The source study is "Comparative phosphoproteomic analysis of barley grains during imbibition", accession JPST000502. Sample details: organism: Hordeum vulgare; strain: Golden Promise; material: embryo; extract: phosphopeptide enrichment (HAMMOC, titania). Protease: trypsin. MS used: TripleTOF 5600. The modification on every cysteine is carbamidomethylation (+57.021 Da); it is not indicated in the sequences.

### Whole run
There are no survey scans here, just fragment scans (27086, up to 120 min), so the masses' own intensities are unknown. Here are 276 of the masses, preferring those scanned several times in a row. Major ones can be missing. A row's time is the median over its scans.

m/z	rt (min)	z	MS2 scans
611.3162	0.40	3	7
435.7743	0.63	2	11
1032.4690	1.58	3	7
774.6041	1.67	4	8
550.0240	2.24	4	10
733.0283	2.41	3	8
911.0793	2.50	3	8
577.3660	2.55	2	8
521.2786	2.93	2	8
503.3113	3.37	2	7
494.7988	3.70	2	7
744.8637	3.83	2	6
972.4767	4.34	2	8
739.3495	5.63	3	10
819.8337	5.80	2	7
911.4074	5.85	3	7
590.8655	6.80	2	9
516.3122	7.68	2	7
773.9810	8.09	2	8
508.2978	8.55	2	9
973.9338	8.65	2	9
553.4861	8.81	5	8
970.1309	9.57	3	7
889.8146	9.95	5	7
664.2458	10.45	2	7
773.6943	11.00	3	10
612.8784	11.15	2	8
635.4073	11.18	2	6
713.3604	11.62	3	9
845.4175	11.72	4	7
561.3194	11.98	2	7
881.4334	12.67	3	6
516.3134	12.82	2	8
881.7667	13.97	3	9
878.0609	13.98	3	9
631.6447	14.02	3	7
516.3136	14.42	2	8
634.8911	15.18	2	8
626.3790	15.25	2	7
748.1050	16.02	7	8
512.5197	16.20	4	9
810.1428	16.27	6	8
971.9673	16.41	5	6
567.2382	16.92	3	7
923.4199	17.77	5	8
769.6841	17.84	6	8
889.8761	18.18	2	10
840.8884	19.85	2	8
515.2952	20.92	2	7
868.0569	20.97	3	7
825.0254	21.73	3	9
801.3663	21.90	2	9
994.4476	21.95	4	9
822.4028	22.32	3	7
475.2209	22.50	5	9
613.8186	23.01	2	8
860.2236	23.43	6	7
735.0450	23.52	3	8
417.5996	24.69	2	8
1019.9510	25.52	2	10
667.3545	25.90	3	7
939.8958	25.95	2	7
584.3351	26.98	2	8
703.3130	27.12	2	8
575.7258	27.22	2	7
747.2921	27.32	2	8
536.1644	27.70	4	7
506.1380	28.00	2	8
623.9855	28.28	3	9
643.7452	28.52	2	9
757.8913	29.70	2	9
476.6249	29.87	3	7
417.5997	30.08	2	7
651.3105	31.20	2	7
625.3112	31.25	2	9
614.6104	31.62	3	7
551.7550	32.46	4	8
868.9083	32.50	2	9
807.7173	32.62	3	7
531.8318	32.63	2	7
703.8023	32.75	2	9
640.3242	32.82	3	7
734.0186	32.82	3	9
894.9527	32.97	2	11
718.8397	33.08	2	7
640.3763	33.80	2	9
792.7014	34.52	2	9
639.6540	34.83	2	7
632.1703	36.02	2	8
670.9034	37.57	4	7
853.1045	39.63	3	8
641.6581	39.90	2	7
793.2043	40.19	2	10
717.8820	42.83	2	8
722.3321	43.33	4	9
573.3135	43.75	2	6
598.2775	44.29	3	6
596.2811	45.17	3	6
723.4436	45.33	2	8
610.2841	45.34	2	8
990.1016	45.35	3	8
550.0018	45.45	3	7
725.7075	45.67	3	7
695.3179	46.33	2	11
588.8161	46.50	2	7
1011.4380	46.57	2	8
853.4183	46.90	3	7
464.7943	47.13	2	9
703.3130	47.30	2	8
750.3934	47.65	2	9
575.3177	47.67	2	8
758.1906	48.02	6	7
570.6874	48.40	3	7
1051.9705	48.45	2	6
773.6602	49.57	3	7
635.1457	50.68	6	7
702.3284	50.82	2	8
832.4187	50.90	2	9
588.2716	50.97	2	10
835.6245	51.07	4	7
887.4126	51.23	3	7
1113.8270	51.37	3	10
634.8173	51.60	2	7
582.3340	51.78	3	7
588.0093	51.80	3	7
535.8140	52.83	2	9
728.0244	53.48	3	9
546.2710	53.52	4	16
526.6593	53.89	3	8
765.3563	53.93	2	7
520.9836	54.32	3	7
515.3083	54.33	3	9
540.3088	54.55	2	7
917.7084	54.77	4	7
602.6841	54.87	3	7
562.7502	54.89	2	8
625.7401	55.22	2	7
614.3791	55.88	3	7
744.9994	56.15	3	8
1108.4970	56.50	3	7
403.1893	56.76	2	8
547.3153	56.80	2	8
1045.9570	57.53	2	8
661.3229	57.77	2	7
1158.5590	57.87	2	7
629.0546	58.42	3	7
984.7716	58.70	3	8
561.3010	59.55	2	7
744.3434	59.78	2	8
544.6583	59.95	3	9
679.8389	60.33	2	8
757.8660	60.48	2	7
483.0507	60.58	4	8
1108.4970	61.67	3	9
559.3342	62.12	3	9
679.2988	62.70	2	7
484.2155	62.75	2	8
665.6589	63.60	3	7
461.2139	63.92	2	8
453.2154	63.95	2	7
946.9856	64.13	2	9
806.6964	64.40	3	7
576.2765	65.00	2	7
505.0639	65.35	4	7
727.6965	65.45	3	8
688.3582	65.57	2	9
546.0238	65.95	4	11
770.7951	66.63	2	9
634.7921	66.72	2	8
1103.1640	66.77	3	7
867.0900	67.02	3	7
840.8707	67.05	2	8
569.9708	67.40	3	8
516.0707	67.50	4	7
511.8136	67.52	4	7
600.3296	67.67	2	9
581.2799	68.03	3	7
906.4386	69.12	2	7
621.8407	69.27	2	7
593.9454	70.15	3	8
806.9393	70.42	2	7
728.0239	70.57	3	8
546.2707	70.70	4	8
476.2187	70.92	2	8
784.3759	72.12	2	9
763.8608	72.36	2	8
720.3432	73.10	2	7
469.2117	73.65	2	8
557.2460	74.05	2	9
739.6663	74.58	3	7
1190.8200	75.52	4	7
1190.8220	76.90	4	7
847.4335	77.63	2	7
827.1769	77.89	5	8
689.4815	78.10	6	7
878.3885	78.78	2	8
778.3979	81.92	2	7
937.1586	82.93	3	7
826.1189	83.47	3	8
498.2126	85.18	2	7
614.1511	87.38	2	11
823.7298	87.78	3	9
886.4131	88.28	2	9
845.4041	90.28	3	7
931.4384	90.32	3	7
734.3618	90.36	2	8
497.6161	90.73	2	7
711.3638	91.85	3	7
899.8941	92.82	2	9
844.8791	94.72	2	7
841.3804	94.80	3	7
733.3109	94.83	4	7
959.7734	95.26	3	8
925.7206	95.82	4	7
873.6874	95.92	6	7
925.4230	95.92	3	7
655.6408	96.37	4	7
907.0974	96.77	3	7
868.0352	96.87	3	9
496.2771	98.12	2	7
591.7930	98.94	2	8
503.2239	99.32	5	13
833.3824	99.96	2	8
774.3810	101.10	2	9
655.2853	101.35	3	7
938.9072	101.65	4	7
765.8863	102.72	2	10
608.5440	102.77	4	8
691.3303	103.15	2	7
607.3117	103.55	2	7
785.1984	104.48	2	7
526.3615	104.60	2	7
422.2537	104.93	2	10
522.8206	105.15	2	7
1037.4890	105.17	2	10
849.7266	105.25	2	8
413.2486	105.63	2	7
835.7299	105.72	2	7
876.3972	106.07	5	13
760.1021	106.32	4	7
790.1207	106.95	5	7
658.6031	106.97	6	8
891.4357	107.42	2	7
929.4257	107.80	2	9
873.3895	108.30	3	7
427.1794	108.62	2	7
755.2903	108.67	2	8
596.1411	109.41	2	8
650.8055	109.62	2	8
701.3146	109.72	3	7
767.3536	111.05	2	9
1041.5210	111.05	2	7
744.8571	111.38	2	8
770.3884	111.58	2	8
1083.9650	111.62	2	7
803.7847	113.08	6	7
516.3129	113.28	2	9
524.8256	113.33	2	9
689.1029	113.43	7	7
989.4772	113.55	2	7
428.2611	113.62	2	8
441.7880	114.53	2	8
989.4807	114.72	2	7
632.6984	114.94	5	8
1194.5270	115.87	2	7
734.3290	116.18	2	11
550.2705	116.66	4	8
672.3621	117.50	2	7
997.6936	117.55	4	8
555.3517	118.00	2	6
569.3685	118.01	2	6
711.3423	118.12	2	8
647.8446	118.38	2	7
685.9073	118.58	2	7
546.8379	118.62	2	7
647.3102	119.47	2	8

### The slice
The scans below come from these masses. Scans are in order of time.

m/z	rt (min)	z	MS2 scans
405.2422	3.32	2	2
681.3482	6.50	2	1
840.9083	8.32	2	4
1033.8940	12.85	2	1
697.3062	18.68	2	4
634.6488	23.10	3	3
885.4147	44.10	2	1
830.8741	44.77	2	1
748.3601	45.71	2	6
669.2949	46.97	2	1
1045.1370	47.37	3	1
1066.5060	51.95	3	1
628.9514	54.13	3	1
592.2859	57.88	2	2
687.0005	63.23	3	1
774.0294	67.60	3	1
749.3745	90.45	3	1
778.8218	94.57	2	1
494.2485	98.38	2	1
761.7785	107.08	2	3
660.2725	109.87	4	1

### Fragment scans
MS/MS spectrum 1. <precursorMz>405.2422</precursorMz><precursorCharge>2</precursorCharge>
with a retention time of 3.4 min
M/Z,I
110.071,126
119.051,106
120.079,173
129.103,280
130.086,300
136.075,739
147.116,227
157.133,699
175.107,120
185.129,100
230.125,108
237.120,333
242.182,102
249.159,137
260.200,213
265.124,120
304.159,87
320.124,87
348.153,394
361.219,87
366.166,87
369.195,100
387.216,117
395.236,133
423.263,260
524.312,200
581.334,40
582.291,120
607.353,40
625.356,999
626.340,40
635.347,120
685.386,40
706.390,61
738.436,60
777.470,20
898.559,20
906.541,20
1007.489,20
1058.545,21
Ion assignments:
260.200	y2
423.263	y3
524.312	y4
625.356	y5
738.436	y6
185.129	b2
387.216	b4
129.103	y1-H2O
130.086	y1-NH3
607.353	y5-H2O
157.133	a2
366.166	TTY internal
136.075	immonium Y
Top candidate: ALTTYLK [almost certain]

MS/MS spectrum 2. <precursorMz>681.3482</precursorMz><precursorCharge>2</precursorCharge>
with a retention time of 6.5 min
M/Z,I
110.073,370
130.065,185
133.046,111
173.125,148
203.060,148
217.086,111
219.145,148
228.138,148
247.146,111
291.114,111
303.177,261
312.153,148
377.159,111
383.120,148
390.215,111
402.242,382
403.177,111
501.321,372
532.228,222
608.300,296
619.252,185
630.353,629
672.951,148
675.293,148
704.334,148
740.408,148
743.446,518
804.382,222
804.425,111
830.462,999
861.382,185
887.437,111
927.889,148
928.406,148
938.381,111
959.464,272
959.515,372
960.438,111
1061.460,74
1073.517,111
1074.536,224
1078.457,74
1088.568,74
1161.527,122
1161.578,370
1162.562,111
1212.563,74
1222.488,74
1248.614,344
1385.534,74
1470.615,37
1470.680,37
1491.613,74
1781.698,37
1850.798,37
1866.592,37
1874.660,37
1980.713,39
Ion assignments:
303.177	y2
402.242	y3
501.321	y4
630.353	y5
743.446	y6
830.462	y7
959.515	y8
1074.536	y9
1161.578	y10
1248.614	y11
403.177	b4
532.228	b5
619.252	b6
861.382	b8
960.438	b9
173.125	a2
Top candidate: LSSDESLEVVQR [almost certain]

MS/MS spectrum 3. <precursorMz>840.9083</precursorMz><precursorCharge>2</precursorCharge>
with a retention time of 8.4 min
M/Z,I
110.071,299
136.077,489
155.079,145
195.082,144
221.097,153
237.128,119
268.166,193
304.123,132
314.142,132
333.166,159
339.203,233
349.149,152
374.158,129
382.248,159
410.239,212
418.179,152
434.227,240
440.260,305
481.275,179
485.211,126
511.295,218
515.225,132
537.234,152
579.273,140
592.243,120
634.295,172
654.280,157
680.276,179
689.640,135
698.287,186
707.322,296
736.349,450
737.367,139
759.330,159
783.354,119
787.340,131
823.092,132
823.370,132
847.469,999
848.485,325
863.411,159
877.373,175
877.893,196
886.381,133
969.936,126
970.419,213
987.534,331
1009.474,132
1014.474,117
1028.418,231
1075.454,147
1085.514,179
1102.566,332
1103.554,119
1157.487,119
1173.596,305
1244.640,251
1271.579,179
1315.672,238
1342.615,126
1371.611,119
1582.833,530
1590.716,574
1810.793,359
Ion assignments:
440.260	y4
511.295	y5
847.469	y9
1014.474	y10
1085.514	y11
1271.579	y13
1342.615	y14
707.322	y15²⁺
155.079	b2
268.166	b3
339.203	b4
410.239	b5
481.275	b6
987.534	y11-H3PO4
1102.566	y12-H3PO4
1173.596	y13-H3PO4
1244.640	y14-H3PO4
1315.672	y15-H3PO4
Top candidate: PGLAAADAS[Phospho]PPAAAPAPR [almost certain]

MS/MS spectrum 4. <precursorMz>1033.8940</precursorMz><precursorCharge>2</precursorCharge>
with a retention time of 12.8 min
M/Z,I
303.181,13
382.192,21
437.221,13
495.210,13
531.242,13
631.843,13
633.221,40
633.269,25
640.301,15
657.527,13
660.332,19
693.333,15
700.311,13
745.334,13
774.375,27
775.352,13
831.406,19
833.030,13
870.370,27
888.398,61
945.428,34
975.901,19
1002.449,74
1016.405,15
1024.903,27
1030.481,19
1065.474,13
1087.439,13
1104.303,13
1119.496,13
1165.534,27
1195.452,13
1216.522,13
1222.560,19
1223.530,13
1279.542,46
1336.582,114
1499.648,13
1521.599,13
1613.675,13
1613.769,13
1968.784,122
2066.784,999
Ion assignments:
303.181	y2
660.332	y6
774.375	y8
888.398	y10
945.428	y11
1002.449	y12
1165.534	y13
1279.542	y15
1336.582	y16
1499.648	y17
1613.675	y19
700.311	y7-NH3
870.370	y21-H3PO4²⁺
633.221	b8-H3PO4
1195.452	b16-H3PO4
1024.903	p-H2O²⁺
2066.784	p
Top candidate: GGDGS[Phospho]GGYGGGYGGGGGGGWGGQR [almost certain]

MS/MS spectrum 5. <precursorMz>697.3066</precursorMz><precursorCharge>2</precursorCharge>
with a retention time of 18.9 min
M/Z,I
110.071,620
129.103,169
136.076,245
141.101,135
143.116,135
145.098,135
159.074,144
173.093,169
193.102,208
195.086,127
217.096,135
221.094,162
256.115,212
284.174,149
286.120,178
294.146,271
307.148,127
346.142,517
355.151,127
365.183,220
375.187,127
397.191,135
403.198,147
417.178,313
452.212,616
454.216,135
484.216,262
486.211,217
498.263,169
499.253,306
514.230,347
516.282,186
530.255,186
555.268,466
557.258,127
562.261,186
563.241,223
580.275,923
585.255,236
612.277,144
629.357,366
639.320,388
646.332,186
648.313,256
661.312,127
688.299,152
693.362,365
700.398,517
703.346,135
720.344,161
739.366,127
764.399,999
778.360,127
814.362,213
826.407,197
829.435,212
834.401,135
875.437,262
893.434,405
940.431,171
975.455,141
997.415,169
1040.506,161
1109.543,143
Ion assignments:
294.146	y2
365.183	y3
452.212	y4
580.275	y5
693.362	y6
764.399	y7
893.434	y8
1040.506	y9
129.103	y1-H2O
562.261	y5-H2O
563.241	y5-NH3
629.357	y6-CH4SO
700.398	y7-CH4SO
829.435	y8-CH4SO
875.437	y8-H2O
1109.543	y10-H3PO4
555.268	y10-H3PO4²⁺
403.198	b4-H3PO4
648.313	p-H3PO4²⁺
688.299	p-H2O²⁺
Top candidate: VSS[Phospho]FEALQSAM[Oxidation]K [highly likely] / VS[Phospho]SFEALQSAM[Oxidation]K [less likely]
Too few site-determining ions to place the modification firmly.

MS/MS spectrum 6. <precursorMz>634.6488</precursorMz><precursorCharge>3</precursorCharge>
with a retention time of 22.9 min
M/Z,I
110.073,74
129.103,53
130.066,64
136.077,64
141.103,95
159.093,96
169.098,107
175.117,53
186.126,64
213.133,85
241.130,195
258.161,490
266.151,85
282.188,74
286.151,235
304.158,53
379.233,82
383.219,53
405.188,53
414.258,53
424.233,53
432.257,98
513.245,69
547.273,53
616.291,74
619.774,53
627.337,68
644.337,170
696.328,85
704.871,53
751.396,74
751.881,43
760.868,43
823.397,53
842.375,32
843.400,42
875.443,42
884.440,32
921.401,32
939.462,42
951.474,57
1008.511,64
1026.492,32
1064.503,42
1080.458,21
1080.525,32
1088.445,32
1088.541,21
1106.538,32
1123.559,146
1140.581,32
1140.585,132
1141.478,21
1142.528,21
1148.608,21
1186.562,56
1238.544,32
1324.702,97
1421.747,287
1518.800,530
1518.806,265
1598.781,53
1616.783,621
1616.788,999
Ion assignments:
432.257	y3
547.273	y4
644.337	y5
1141.478	y9
1238.544	y10
619.774	y10²⁺
1616.783	y14
286.151	b2
130.066	y2-NH3²⁺
1140.581	y10-H3PO4
627.337	y11-H3PO4²⁺
1324.702	y12-H3PO4
1421.747	y13-H3PO4
1518.800	y14-H3PO4
1598.781	y14-H2O
258.161	a2
169.098	PA internal
379.233	PPAL internal
159.093	immonium W
Top candidate: WVPPALPSSRS[Phospho]PDREK [more likely than not] / WVPPALPS[Phospho]SRSPDREK [less likely] / WVPPALPSS[Phospho]RSPDREK [less likely]
Too few site-determining ions to place the modification firmly.

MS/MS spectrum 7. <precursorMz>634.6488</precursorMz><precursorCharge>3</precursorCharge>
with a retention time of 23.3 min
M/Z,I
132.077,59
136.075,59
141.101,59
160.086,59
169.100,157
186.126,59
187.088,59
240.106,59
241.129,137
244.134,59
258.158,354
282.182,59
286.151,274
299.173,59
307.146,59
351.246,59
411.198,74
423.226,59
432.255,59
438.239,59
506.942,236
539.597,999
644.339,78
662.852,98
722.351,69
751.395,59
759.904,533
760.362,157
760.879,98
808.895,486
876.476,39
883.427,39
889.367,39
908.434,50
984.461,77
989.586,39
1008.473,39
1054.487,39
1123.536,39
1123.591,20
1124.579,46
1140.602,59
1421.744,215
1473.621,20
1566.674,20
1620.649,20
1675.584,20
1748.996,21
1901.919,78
Ion assignments:
432.255	y3
644.339	y5
1054.487	y8
760.362	y13²⁺
808.895	y14²⁺
539.597	y14³⁺
286.151	b2
662.852	y12-H3PO4²⁺
1421.744	y13-H3PO4
759.904	y14-H3PO4²⁺
258.158	a2
1901.919	p
282.182	PAL internal
Top candidate: WVPPALPSSRS[Phospho]PDREK [about even] / WVPPALPS[Phospho]SRSPDREK [less likely] / WVPPALPSS[Phospho]RSPDREK [less likely]
Too few site-determining ions to place the modification firmly.

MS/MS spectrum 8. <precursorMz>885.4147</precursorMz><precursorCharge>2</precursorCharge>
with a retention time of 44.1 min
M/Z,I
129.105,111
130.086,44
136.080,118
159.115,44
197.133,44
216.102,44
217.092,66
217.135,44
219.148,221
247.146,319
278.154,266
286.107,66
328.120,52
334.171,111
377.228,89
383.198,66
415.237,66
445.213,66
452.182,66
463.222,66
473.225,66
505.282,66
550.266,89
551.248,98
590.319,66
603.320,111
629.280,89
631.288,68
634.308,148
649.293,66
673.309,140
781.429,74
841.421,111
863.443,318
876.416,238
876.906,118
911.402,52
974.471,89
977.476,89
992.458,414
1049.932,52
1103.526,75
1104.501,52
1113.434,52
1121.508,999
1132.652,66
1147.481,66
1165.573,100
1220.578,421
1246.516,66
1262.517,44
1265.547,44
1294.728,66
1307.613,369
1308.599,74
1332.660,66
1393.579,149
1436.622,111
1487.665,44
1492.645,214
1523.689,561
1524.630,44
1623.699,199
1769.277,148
Ion assignments:
278.154	y2
377.228	y3
505.282	y4
863.443	y7
992.458	y8
1121.508	y9
1220.578	y10
1307.613	y11
1523.689	y13
247.146	b2
334.171	b3
463.222	b4
1265.547	b11
1623.699	b14
130.086	y1-NH3
974.471	y8-H2O
1104.501	y9-NH3
445.213	b4-H2O
219.148	a2
876.416	p-H2O²⁺
876.906	p-NH3²⁺
Top candidate: FVSESVEEQTEQVMK [almost certain]

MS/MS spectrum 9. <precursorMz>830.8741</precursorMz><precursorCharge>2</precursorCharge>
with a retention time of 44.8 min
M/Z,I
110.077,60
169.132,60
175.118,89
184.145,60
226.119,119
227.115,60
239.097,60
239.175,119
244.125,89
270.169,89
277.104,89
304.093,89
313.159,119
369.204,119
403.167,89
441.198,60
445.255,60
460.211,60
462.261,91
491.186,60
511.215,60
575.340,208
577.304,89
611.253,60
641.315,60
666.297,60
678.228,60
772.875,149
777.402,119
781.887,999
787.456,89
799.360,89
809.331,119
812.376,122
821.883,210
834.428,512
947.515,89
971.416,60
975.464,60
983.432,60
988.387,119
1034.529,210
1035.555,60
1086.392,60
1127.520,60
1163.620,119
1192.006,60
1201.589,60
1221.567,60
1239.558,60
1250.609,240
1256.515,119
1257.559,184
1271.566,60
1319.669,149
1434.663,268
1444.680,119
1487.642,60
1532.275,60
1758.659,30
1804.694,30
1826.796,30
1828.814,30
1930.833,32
Ion assignments:
175.118	y1
462.261	y4
575.340	y5
777.402	y7
834.428	y8
947.515	y9
1034.529	y10
1250.609	y12
244.125	b2
1086.392	b10
1319.669	y13-H3PO4
1434.663	y14-H3PO4
226.119	b2-H2O
781.887	p-H3PO4²⁺
821.883	p-H2O²⁺
Top candidate: KDS[Phospho]SESLGSDLSSLR [highly likely]

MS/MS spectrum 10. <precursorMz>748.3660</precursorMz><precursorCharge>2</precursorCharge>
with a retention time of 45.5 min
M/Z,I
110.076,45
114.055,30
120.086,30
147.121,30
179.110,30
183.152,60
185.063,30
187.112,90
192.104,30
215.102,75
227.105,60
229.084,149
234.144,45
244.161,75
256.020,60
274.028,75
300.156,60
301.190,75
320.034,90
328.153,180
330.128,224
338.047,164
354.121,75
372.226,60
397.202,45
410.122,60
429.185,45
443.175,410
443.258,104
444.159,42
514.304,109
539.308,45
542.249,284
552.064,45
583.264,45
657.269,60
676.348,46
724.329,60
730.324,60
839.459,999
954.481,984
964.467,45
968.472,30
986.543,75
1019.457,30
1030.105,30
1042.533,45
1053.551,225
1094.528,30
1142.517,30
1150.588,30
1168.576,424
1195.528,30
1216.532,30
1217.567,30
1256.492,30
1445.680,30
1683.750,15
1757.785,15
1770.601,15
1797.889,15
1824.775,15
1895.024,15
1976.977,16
Ion assignments:
244.161	y2
301.190	y3
372.226	y4
443.258	y5
514.304	y6
839.459	y9
954.481	y10
1053.551	y11
1168.576	y12
114.055	b1
229.084	b2
328.153	b3
443.175	b4
542.249	b5
657.269	b6
1195.528	b12
1150.588	y12-H2O
300.156	a3
215.102	DV internal
330.128	DVD internal
Top candidate: [Acetyl]-ADVDVDPEVAAAGPK [almost certain]

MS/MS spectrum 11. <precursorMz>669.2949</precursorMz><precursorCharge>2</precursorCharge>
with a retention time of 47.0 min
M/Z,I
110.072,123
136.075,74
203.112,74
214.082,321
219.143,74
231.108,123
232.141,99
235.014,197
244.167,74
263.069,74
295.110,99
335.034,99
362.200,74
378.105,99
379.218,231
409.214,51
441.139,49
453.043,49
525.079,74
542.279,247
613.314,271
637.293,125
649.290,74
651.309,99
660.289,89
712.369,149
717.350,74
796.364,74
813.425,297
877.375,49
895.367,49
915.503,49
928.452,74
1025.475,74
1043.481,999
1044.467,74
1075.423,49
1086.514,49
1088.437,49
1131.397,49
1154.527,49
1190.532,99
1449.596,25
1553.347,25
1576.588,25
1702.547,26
Ion assignments:
232.141	y2
542.279	y4
613.314	y5
712.369	y6
813.425	y7
928.452	y8
1043.481	y9
1190.532	y10
295.110	b2
1025.475	y9-H2O
1088.437	b9-H2O
637.293	p-CH4SO²⁺
660.289	p-H2O²⁺
263.069	M[Oxidation]D internal
136.075	immonium Y
Top candidate: FM[Oxidation]DDTVAYFGR [almost certain]

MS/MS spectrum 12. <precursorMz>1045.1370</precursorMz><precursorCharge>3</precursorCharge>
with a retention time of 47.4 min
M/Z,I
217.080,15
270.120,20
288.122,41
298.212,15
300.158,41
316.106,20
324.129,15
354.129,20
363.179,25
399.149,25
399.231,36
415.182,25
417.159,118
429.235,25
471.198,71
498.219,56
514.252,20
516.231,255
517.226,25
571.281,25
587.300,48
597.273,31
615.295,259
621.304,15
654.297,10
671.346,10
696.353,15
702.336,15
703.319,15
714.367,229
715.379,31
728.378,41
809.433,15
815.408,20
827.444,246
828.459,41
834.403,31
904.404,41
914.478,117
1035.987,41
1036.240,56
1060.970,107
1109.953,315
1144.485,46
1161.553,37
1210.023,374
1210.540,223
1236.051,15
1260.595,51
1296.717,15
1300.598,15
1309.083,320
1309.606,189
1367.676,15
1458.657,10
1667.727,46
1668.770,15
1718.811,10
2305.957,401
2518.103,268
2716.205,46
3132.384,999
Ion assignments:
1667.727	y15
1109.953	y20²⁺
2305.957	y21
1210.023	y22²⁺
2518.103	y23
1309.083	y24²⁺
2716.205	y25
1458.657	y27²⁺
217.080	b2
288.122	b3
417.159	b4
516.231	b5
615.295	b6
714.367	b7
827.444	b8
914.478	b9
1718.811	b16
904.404	y17-H3PO4²⁺
1060.970	y20-H3PO4²⁺
1144.485	y21-H2O²⁺
1210.540	y23-H3PO4²⁺
1300.598	y24-NH3²⁺
399.149	b4-H2O
498.219	b5-H2O
696.353	b7-H2O
809.433	b8-H2O
1367.676	b14-H3PO4
587.300	a6
3132.384	p
298.212	VVV internal
415.182	DAEV internal
Top candidate: TDAEVVVISPSEAS[Phospho]PRSEAGESSEFQSEK isolated at M+1 [about even] / TDAEVVVISPSEASPRSEAGESS[Phospho]EFQSEK isolated at M+1 [less likely] / TDAEVVVISPSEASPRSEAGES[Phospho]SEFQSEK isolated at M+1 [less likely]
Too few site-determining ions to place the modification firmly.

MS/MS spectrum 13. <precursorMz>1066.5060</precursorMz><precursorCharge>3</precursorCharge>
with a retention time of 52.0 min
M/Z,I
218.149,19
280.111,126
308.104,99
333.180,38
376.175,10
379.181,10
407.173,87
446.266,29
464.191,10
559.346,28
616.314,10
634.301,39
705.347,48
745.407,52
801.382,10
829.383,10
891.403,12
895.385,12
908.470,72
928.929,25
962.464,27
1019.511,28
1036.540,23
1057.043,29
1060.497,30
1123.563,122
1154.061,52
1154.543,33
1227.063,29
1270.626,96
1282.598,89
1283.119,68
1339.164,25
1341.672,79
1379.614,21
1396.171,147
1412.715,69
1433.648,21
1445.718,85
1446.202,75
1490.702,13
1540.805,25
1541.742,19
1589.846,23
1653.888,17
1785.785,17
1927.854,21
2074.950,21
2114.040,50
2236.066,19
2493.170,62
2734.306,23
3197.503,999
Ion assignments:
218.149	y2
333.180	y3
446.266	y4
559.346	y5
745.407	y7
908.470	y8
1036.540	y9
1123.563	y10
1270.626	y11
1341.672	y12
1412.715	y13
2236.066	y20
1154.061	y21²⁺
2493.170	y22
1282.598	y23²⁺
1339.164	y24²⁺
2734.306	y25
1396.171	y26²⁺
1445.718	y27²⁺
308.104	b2
407.173	b3
464.191	b4
634.301	b6
705.347	b7
891.403	b8
962.464	b9
829.383	b15²⁺
1785.785	b16
928.929	b17²⁺
1927.854	b18
2074.950	b19
1227.063	b22²⁺
1490.702	b27²⁺
1019.511	y9-NH3
280.111	a2
379.181	a3
1060.497	p-H2O³⁺
3197.503	p
Top candidate: CFVGGLAWATDDHNLQAAFSQYGEILDAK [almost certain]

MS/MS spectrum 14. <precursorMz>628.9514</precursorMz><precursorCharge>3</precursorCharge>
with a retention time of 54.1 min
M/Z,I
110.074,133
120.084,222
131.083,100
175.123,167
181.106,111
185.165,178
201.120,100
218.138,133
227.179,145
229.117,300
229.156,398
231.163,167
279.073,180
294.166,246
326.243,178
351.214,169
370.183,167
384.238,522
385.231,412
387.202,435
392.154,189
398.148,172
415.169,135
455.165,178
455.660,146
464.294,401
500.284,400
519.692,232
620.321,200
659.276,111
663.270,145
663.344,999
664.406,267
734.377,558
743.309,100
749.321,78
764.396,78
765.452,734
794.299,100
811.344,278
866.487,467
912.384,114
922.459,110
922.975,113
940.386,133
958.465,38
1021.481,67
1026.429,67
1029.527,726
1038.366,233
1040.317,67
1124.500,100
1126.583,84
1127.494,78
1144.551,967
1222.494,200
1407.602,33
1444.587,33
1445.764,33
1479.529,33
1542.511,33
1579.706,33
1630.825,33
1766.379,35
Ion assignments:
387.202	y3
500.284	y4
663.344	y5
734.377	y6
294.166	b2
794.299	b6
455.165	b7²⁺
1038.366	b8
519.692	b8²⁺
1222.494	b10
811.344	b7-H3PO4
940.386	b8-H3PO4
1124.500	b10-H3PO4
110.074	immonium H
120.084	immonium F
Top candidate: RHS[Phospho]FGEDELAYLPDR [highly likely]

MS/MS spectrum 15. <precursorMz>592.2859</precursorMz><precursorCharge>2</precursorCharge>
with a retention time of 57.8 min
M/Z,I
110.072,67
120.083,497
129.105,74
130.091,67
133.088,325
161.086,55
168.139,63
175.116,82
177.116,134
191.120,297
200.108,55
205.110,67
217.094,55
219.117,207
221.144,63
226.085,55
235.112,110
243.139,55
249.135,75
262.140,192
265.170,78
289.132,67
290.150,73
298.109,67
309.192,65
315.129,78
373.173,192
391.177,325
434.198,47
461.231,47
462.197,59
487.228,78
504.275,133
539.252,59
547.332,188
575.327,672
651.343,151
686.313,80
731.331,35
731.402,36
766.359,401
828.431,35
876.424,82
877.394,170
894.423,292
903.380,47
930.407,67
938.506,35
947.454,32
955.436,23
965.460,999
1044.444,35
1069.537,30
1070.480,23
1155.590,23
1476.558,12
Ion assignments:
262.140	y2
391.177	y3
504.275	y4
651.343	y5
766.359	y6
894.423	y7
965.460	y8
290.150	b3
373.173	y3-H2O
876.424	y7-H2O
877.394	y7-NH3
947.454	y8-H2O
191.120	a2
315.129	AQD internal
462.197	FAQD internal
120.083	immonium F
Top candidate: AFAQDFLEDK [almost certain]

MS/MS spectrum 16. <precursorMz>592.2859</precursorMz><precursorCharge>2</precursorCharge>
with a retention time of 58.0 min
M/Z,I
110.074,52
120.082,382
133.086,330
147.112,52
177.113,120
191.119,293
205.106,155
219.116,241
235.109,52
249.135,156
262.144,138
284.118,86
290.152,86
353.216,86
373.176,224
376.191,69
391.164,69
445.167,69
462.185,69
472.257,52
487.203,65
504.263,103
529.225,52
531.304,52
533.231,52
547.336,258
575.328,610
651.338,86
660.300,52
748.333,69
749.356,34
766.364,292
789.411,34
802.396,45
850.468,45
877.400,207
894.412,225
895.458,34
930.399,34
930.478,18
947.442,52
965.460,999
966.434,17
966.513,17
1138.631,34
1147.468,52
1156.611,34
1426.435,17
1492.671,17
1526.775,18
The same precursor as scan 15 and at about the same time. Shared peaks include that scan's b3, y2, y4, y5, y6, y7 and y8.
Ion assignments:
147.112	y1
262.144	y2
504.263	y4
651.338	y5
766.364	y6
894.412	y7
965.460	y8
219.116	b2
290.152	b3
533.231	b5
373.176	y3-H2O
877.400	y7-NH3
947.442	y8-H2O
191.119	a2
376.191	DFL internal
391.164	QDF internal
120.082	immonium F
Top candidate: AFAQDFLEDK [almost certain]

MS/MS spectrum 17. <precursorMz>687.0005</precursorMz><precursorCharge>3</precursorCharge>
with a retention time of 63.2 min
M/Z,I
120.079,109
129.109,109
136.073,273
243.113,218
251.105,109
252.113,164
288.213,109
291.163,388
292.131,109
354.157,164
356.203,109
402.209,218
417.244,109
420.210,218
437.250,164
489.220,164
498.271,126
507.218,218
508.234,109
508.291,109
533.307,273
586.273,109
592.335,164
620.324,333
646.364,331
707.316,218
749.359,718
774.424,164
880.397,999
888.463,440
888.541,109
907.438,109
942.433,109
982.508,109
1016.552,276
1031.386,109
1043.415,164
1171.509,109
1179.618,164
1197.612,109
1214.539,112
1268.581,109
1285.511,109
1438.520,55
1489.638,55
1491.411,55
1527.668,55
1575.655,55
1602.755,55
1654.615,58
Ion assignments:
291.163	y3
420.210	y4
774.424	y7
888.463	y8
1016.552	y9
1179.618	y10
252.113	b2
620.324	b6
749.359	b7
880.397	b8
1171.509	b10
586.273	b10²⁺
707.316	b12²⁺
489.220	b5-H2O
292.131	YQ internal
136.073	immonium Y
Top candidate: NHPSALEMYQNQLLESGK [almost certain]

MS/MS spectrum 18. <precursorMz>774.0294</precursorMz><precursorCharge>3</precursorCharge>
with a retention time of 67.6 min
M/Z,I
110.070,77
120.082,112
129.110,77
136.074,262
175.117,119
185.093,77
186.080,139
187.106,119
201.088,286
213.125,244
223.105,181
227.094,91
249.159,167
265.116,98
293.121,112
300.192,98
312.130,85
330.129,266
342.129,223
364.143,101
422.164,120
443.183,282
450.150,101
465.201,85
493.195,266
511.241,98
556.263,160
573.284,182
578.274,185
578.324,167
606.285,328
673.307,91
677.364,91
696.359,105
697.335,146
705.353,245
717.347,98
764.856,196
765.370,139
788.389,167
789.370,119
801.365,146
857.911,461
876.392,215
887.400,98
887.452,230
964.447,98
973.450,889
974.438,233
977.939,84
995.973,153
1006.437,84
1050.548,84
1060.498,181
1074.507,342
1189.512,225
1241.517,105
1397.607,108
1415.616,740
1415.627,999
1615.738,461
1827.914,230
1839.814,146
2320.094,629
Ion assignments:
175.117	y1
573.284	y4
789.370	y6
876.392	y7
973.450	y8
1074.507	y9
1189.512	y10
1415.616	y12
764.856	y13²⁺
1615.738	y14
857.911	y15²⁺
1827.914	y16
995.973	y17²⁺
1060.498	y18²⁺
201.088	b2
330.129	b3
493.195	b4
606.285	b5
705.353	b6
556.263	y4-NH3
1397.607	y12-H2O
887.452	b8-H2O
465.201	a4
185.093	PS internal
300.192	LVS internal
342.129	PED internal
110.070	immonium H
120.082	immonium F
136.074	immonium Y
Top candidate: AEEYLVSIPEDTPSSEFNHR [almost certain]

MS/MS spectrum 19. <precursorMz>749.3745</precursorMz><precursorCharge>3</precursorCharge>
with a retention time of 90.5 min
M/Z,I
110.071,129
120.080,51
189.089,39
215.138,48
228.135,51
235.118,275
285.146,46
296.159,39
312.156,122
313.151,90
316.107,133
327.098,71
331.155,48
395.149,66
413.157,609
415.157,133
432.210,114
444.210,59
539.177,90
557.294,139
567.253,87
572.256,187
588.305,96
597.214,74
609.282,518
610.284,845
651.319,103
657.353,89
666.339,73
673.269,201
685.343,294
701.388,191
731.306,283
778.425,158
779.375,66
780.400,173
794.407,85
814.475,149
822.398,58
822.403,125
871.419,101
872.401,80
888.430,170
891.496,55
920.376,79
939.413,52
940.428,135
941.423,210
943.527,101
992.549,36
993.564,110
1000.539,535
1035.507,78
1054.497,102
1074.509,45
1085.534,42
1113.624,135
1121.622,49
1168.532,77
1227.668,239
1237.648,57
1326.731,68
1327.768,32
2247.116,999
Ion assignments:
432.210	y5
588.305	y6
701.388	y7
814.475	y8
943.527	y9
1000.539	y10
1113.624	y11
1227.668	y12
1326.731	y13
920.376	b7
567.253	b9²⁺
572.256	b5-H3PO4
685.343	b6-H3PO4
822.403	b7-H3PO4
1035.507	b9-H3PO4
313.151	PGGT internal
110.071	immonium H
Top candidate: T[Phospho]MRNSLHVNLGEILRPGGTT [about even] / TMRNS[Phospho]LHVNLGEILRPGGTT [about even]
Too few site-determining ions to place the modification firmly.
Looks chimeric with: DTLNLCGIPVPHC, 2+, precursor 748.35. Ions: y2 316.107, y3 413.157, b4 444.210, b5 557.294, y5 609.282, y8 939.413

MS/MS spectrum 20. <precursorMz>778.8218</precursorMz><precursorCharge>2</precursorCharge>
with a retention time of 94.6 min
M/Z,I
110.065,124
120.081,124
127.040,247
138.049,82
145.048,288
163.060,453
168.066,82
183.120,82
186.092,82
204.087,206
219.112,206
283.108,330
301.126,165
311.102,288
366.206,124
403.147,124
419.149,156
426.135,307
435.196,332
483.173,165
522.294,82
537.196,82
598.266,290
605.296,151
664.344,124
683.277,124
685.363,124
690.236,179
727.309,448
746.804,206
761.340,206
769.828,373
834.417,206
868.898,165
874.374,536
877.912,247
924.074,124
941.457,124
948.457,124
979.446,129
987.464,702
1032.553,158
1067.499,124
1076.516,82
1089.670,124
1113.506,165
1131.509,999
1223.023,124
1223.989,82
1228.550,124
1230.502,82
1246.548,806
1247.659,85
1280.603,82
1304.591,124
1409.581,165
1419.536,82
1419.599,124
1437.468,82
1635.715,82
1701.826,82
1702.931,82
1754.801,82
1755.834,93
Ion assignments:
435.196	y3
598.266	y4
727.309	y5
874.374	y6
987.464	y7
1131.509	y9
1246.548	y10
1409.581	y11
311.102	b2
426.135	b3
683.277	b6
1113.506	y9-H2O
1228.550	y10-H2O
283.108	a2
769.828	p-H2O²⁺
120.081	immonium F
Top candidate: M[Oxidation]YDGSLFEYMER [almost certain]

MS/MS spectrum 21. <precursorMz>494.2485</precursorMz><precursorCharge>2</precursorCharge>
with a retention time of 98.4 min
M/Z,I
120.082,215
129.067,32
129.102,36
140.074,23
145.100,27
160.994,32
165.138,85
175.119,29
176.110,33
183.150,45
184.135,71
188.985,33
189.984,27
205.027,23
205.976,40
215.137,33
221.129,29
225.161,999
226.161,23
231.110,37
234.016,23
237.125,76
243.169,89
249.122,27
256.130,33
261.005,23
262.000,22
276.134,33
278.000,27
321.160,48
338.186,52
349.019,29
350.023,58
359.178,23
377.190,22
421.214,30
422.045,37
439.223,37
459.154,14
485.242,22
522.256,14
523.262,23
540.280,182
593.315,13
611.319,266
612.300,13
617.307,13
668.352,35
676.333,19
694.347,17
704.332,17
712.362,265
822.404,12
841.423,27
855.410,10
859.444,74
Ion assignments:
175.119	y1
338.186	y2
439.223	y3
540.280	y4
611.319	y5
712.362	y6
859.444	y7
129.067	b2
276.134	b3
377.190	b4
321.160	y2-NH3
421.214	y3-H2O
523.262	y4-NH3
593.315	y5-H2O
694.347	y6-H2O
841.423	y7-H2O
359.178	b4-H2O
485.242	p-H2O²⁺
120.082	immonium F
Top candidate: GAFTATTYR [almost certain]

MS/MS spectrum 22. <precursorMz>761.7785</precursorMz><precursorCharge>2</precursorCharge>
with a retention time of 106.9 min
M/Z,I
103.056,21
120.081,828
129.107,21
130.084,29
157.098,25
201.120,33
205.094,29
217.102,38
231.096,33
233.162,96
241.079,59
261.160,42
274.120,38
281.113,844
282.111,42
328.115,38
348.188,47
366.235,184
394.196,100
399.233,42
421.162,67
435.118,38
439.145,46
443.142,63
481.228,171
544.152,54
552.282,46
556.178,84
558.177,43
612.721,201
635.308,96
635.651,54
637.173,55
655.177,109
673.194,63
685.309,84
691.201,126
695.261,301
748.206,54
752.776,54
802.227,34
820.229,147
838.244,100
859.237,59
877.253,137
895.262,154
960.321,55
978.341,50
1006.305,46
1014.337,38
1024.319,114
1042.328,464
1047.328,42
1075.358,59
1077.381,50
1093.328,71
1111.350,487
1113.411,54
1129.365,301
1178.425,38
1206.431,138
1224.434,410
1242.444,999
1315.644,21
Ion assignments:
281.113	y2
394.196	y3
481.228	y4
685.309	y6
691.201	b6
838.244	b7
895.262	b8
1042.328	b9
1129.365	b10
1242.444	b11
241.079	b2-H2O
328.115	b3-H2O
443.142	b4-H2O
673.194	b6-H2O
820.229	b7-H2O
877.253	b8-H2O
1024.319	b9-H2O
1111.350	b10-H2O
1224.434	b11-H2O
231.096	a2
1014.337	a9
752.776	p-H2O²⁺
261.160	LF internal
348.188	FSL internal
435.118	DDM[Oxidation]G internal
120.081	immonium F
Top candidate: EESDDDM[Oxidation]GFSLFD [almost certain]

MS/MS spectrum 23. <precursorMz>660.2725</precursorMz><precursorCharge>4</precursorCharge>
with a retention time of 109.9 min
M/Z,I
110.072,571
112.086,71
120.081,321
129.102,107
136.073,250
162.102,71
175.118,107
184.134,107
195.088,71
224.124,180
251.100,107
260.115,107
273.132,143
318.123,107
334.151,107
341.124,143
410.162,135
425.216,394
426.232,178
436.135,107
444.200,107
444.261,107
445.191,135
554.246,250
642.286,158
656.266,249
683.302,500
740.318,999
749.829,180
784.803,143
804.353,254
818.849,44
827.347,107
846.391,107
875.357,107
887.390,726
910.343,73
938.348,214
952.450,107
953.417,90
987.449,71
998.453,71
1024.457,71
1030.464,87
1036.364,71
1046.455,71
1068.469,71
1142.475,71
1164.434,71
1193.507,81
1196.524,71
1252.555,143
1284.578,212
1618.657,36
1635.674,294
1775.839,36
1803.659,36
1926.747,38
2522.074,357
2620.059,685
Ion assignments: no ion series assigned
Top candidate: unassigned

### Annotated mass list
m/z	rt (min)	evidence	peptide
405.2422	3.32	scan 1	ALTTYLK
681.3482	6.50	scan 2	LSSDESLEVVQR
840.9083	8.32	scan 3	PGLAAADAS[Phospho]PPAAAPAPR
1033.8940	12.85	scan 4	GGDGS[Phospho]GGYGGGYGGGGGGGWGGQR
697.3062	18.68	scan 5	VSS[Phospho]FEALQSAM[Oxidation]K (site uncertain)
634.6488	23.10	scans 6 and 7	WVPPALPSSRS[Phospho]PDREK (site uncertain)
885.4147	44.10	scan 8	FVSESVEEQTEQVMK
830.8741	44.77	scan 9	KDS[Phospho]SESLGSDLSSLR
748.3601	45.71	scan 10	[Acetyl]-ADVDVDPEVAAAGPK
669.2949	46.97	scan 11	FM[Oxidation]DDTVAYFGR
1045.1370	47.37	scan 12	TDAEVVVISPSEAS[Phospho]PRSEAGESSEFQSEK isolated at M+1 (uncertain)
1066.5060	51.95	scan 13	CFVGGLAWATDDHNLQAAFSQYGEILDAK
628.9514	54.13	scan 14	RHS[Phospho]FGEDELAYLPDR
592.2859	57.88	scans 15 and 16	AFAQDFLEDK
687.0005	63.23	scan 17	NHPSALEMYQNQLLESGK
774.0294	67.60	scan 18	AEEYLVSIPEDTPSSEFNHR
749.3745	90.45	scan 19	T[Phospho]MRNSLHVNLGEILRPGGTT (site uncertain)
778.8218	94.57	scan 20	M[Oxidation]YDGSLFEYMER
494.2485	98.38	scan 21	GAFTATTYR
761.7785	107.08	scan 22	EESDDDM[Oxidation]GFSLFD
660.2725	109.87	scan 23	no label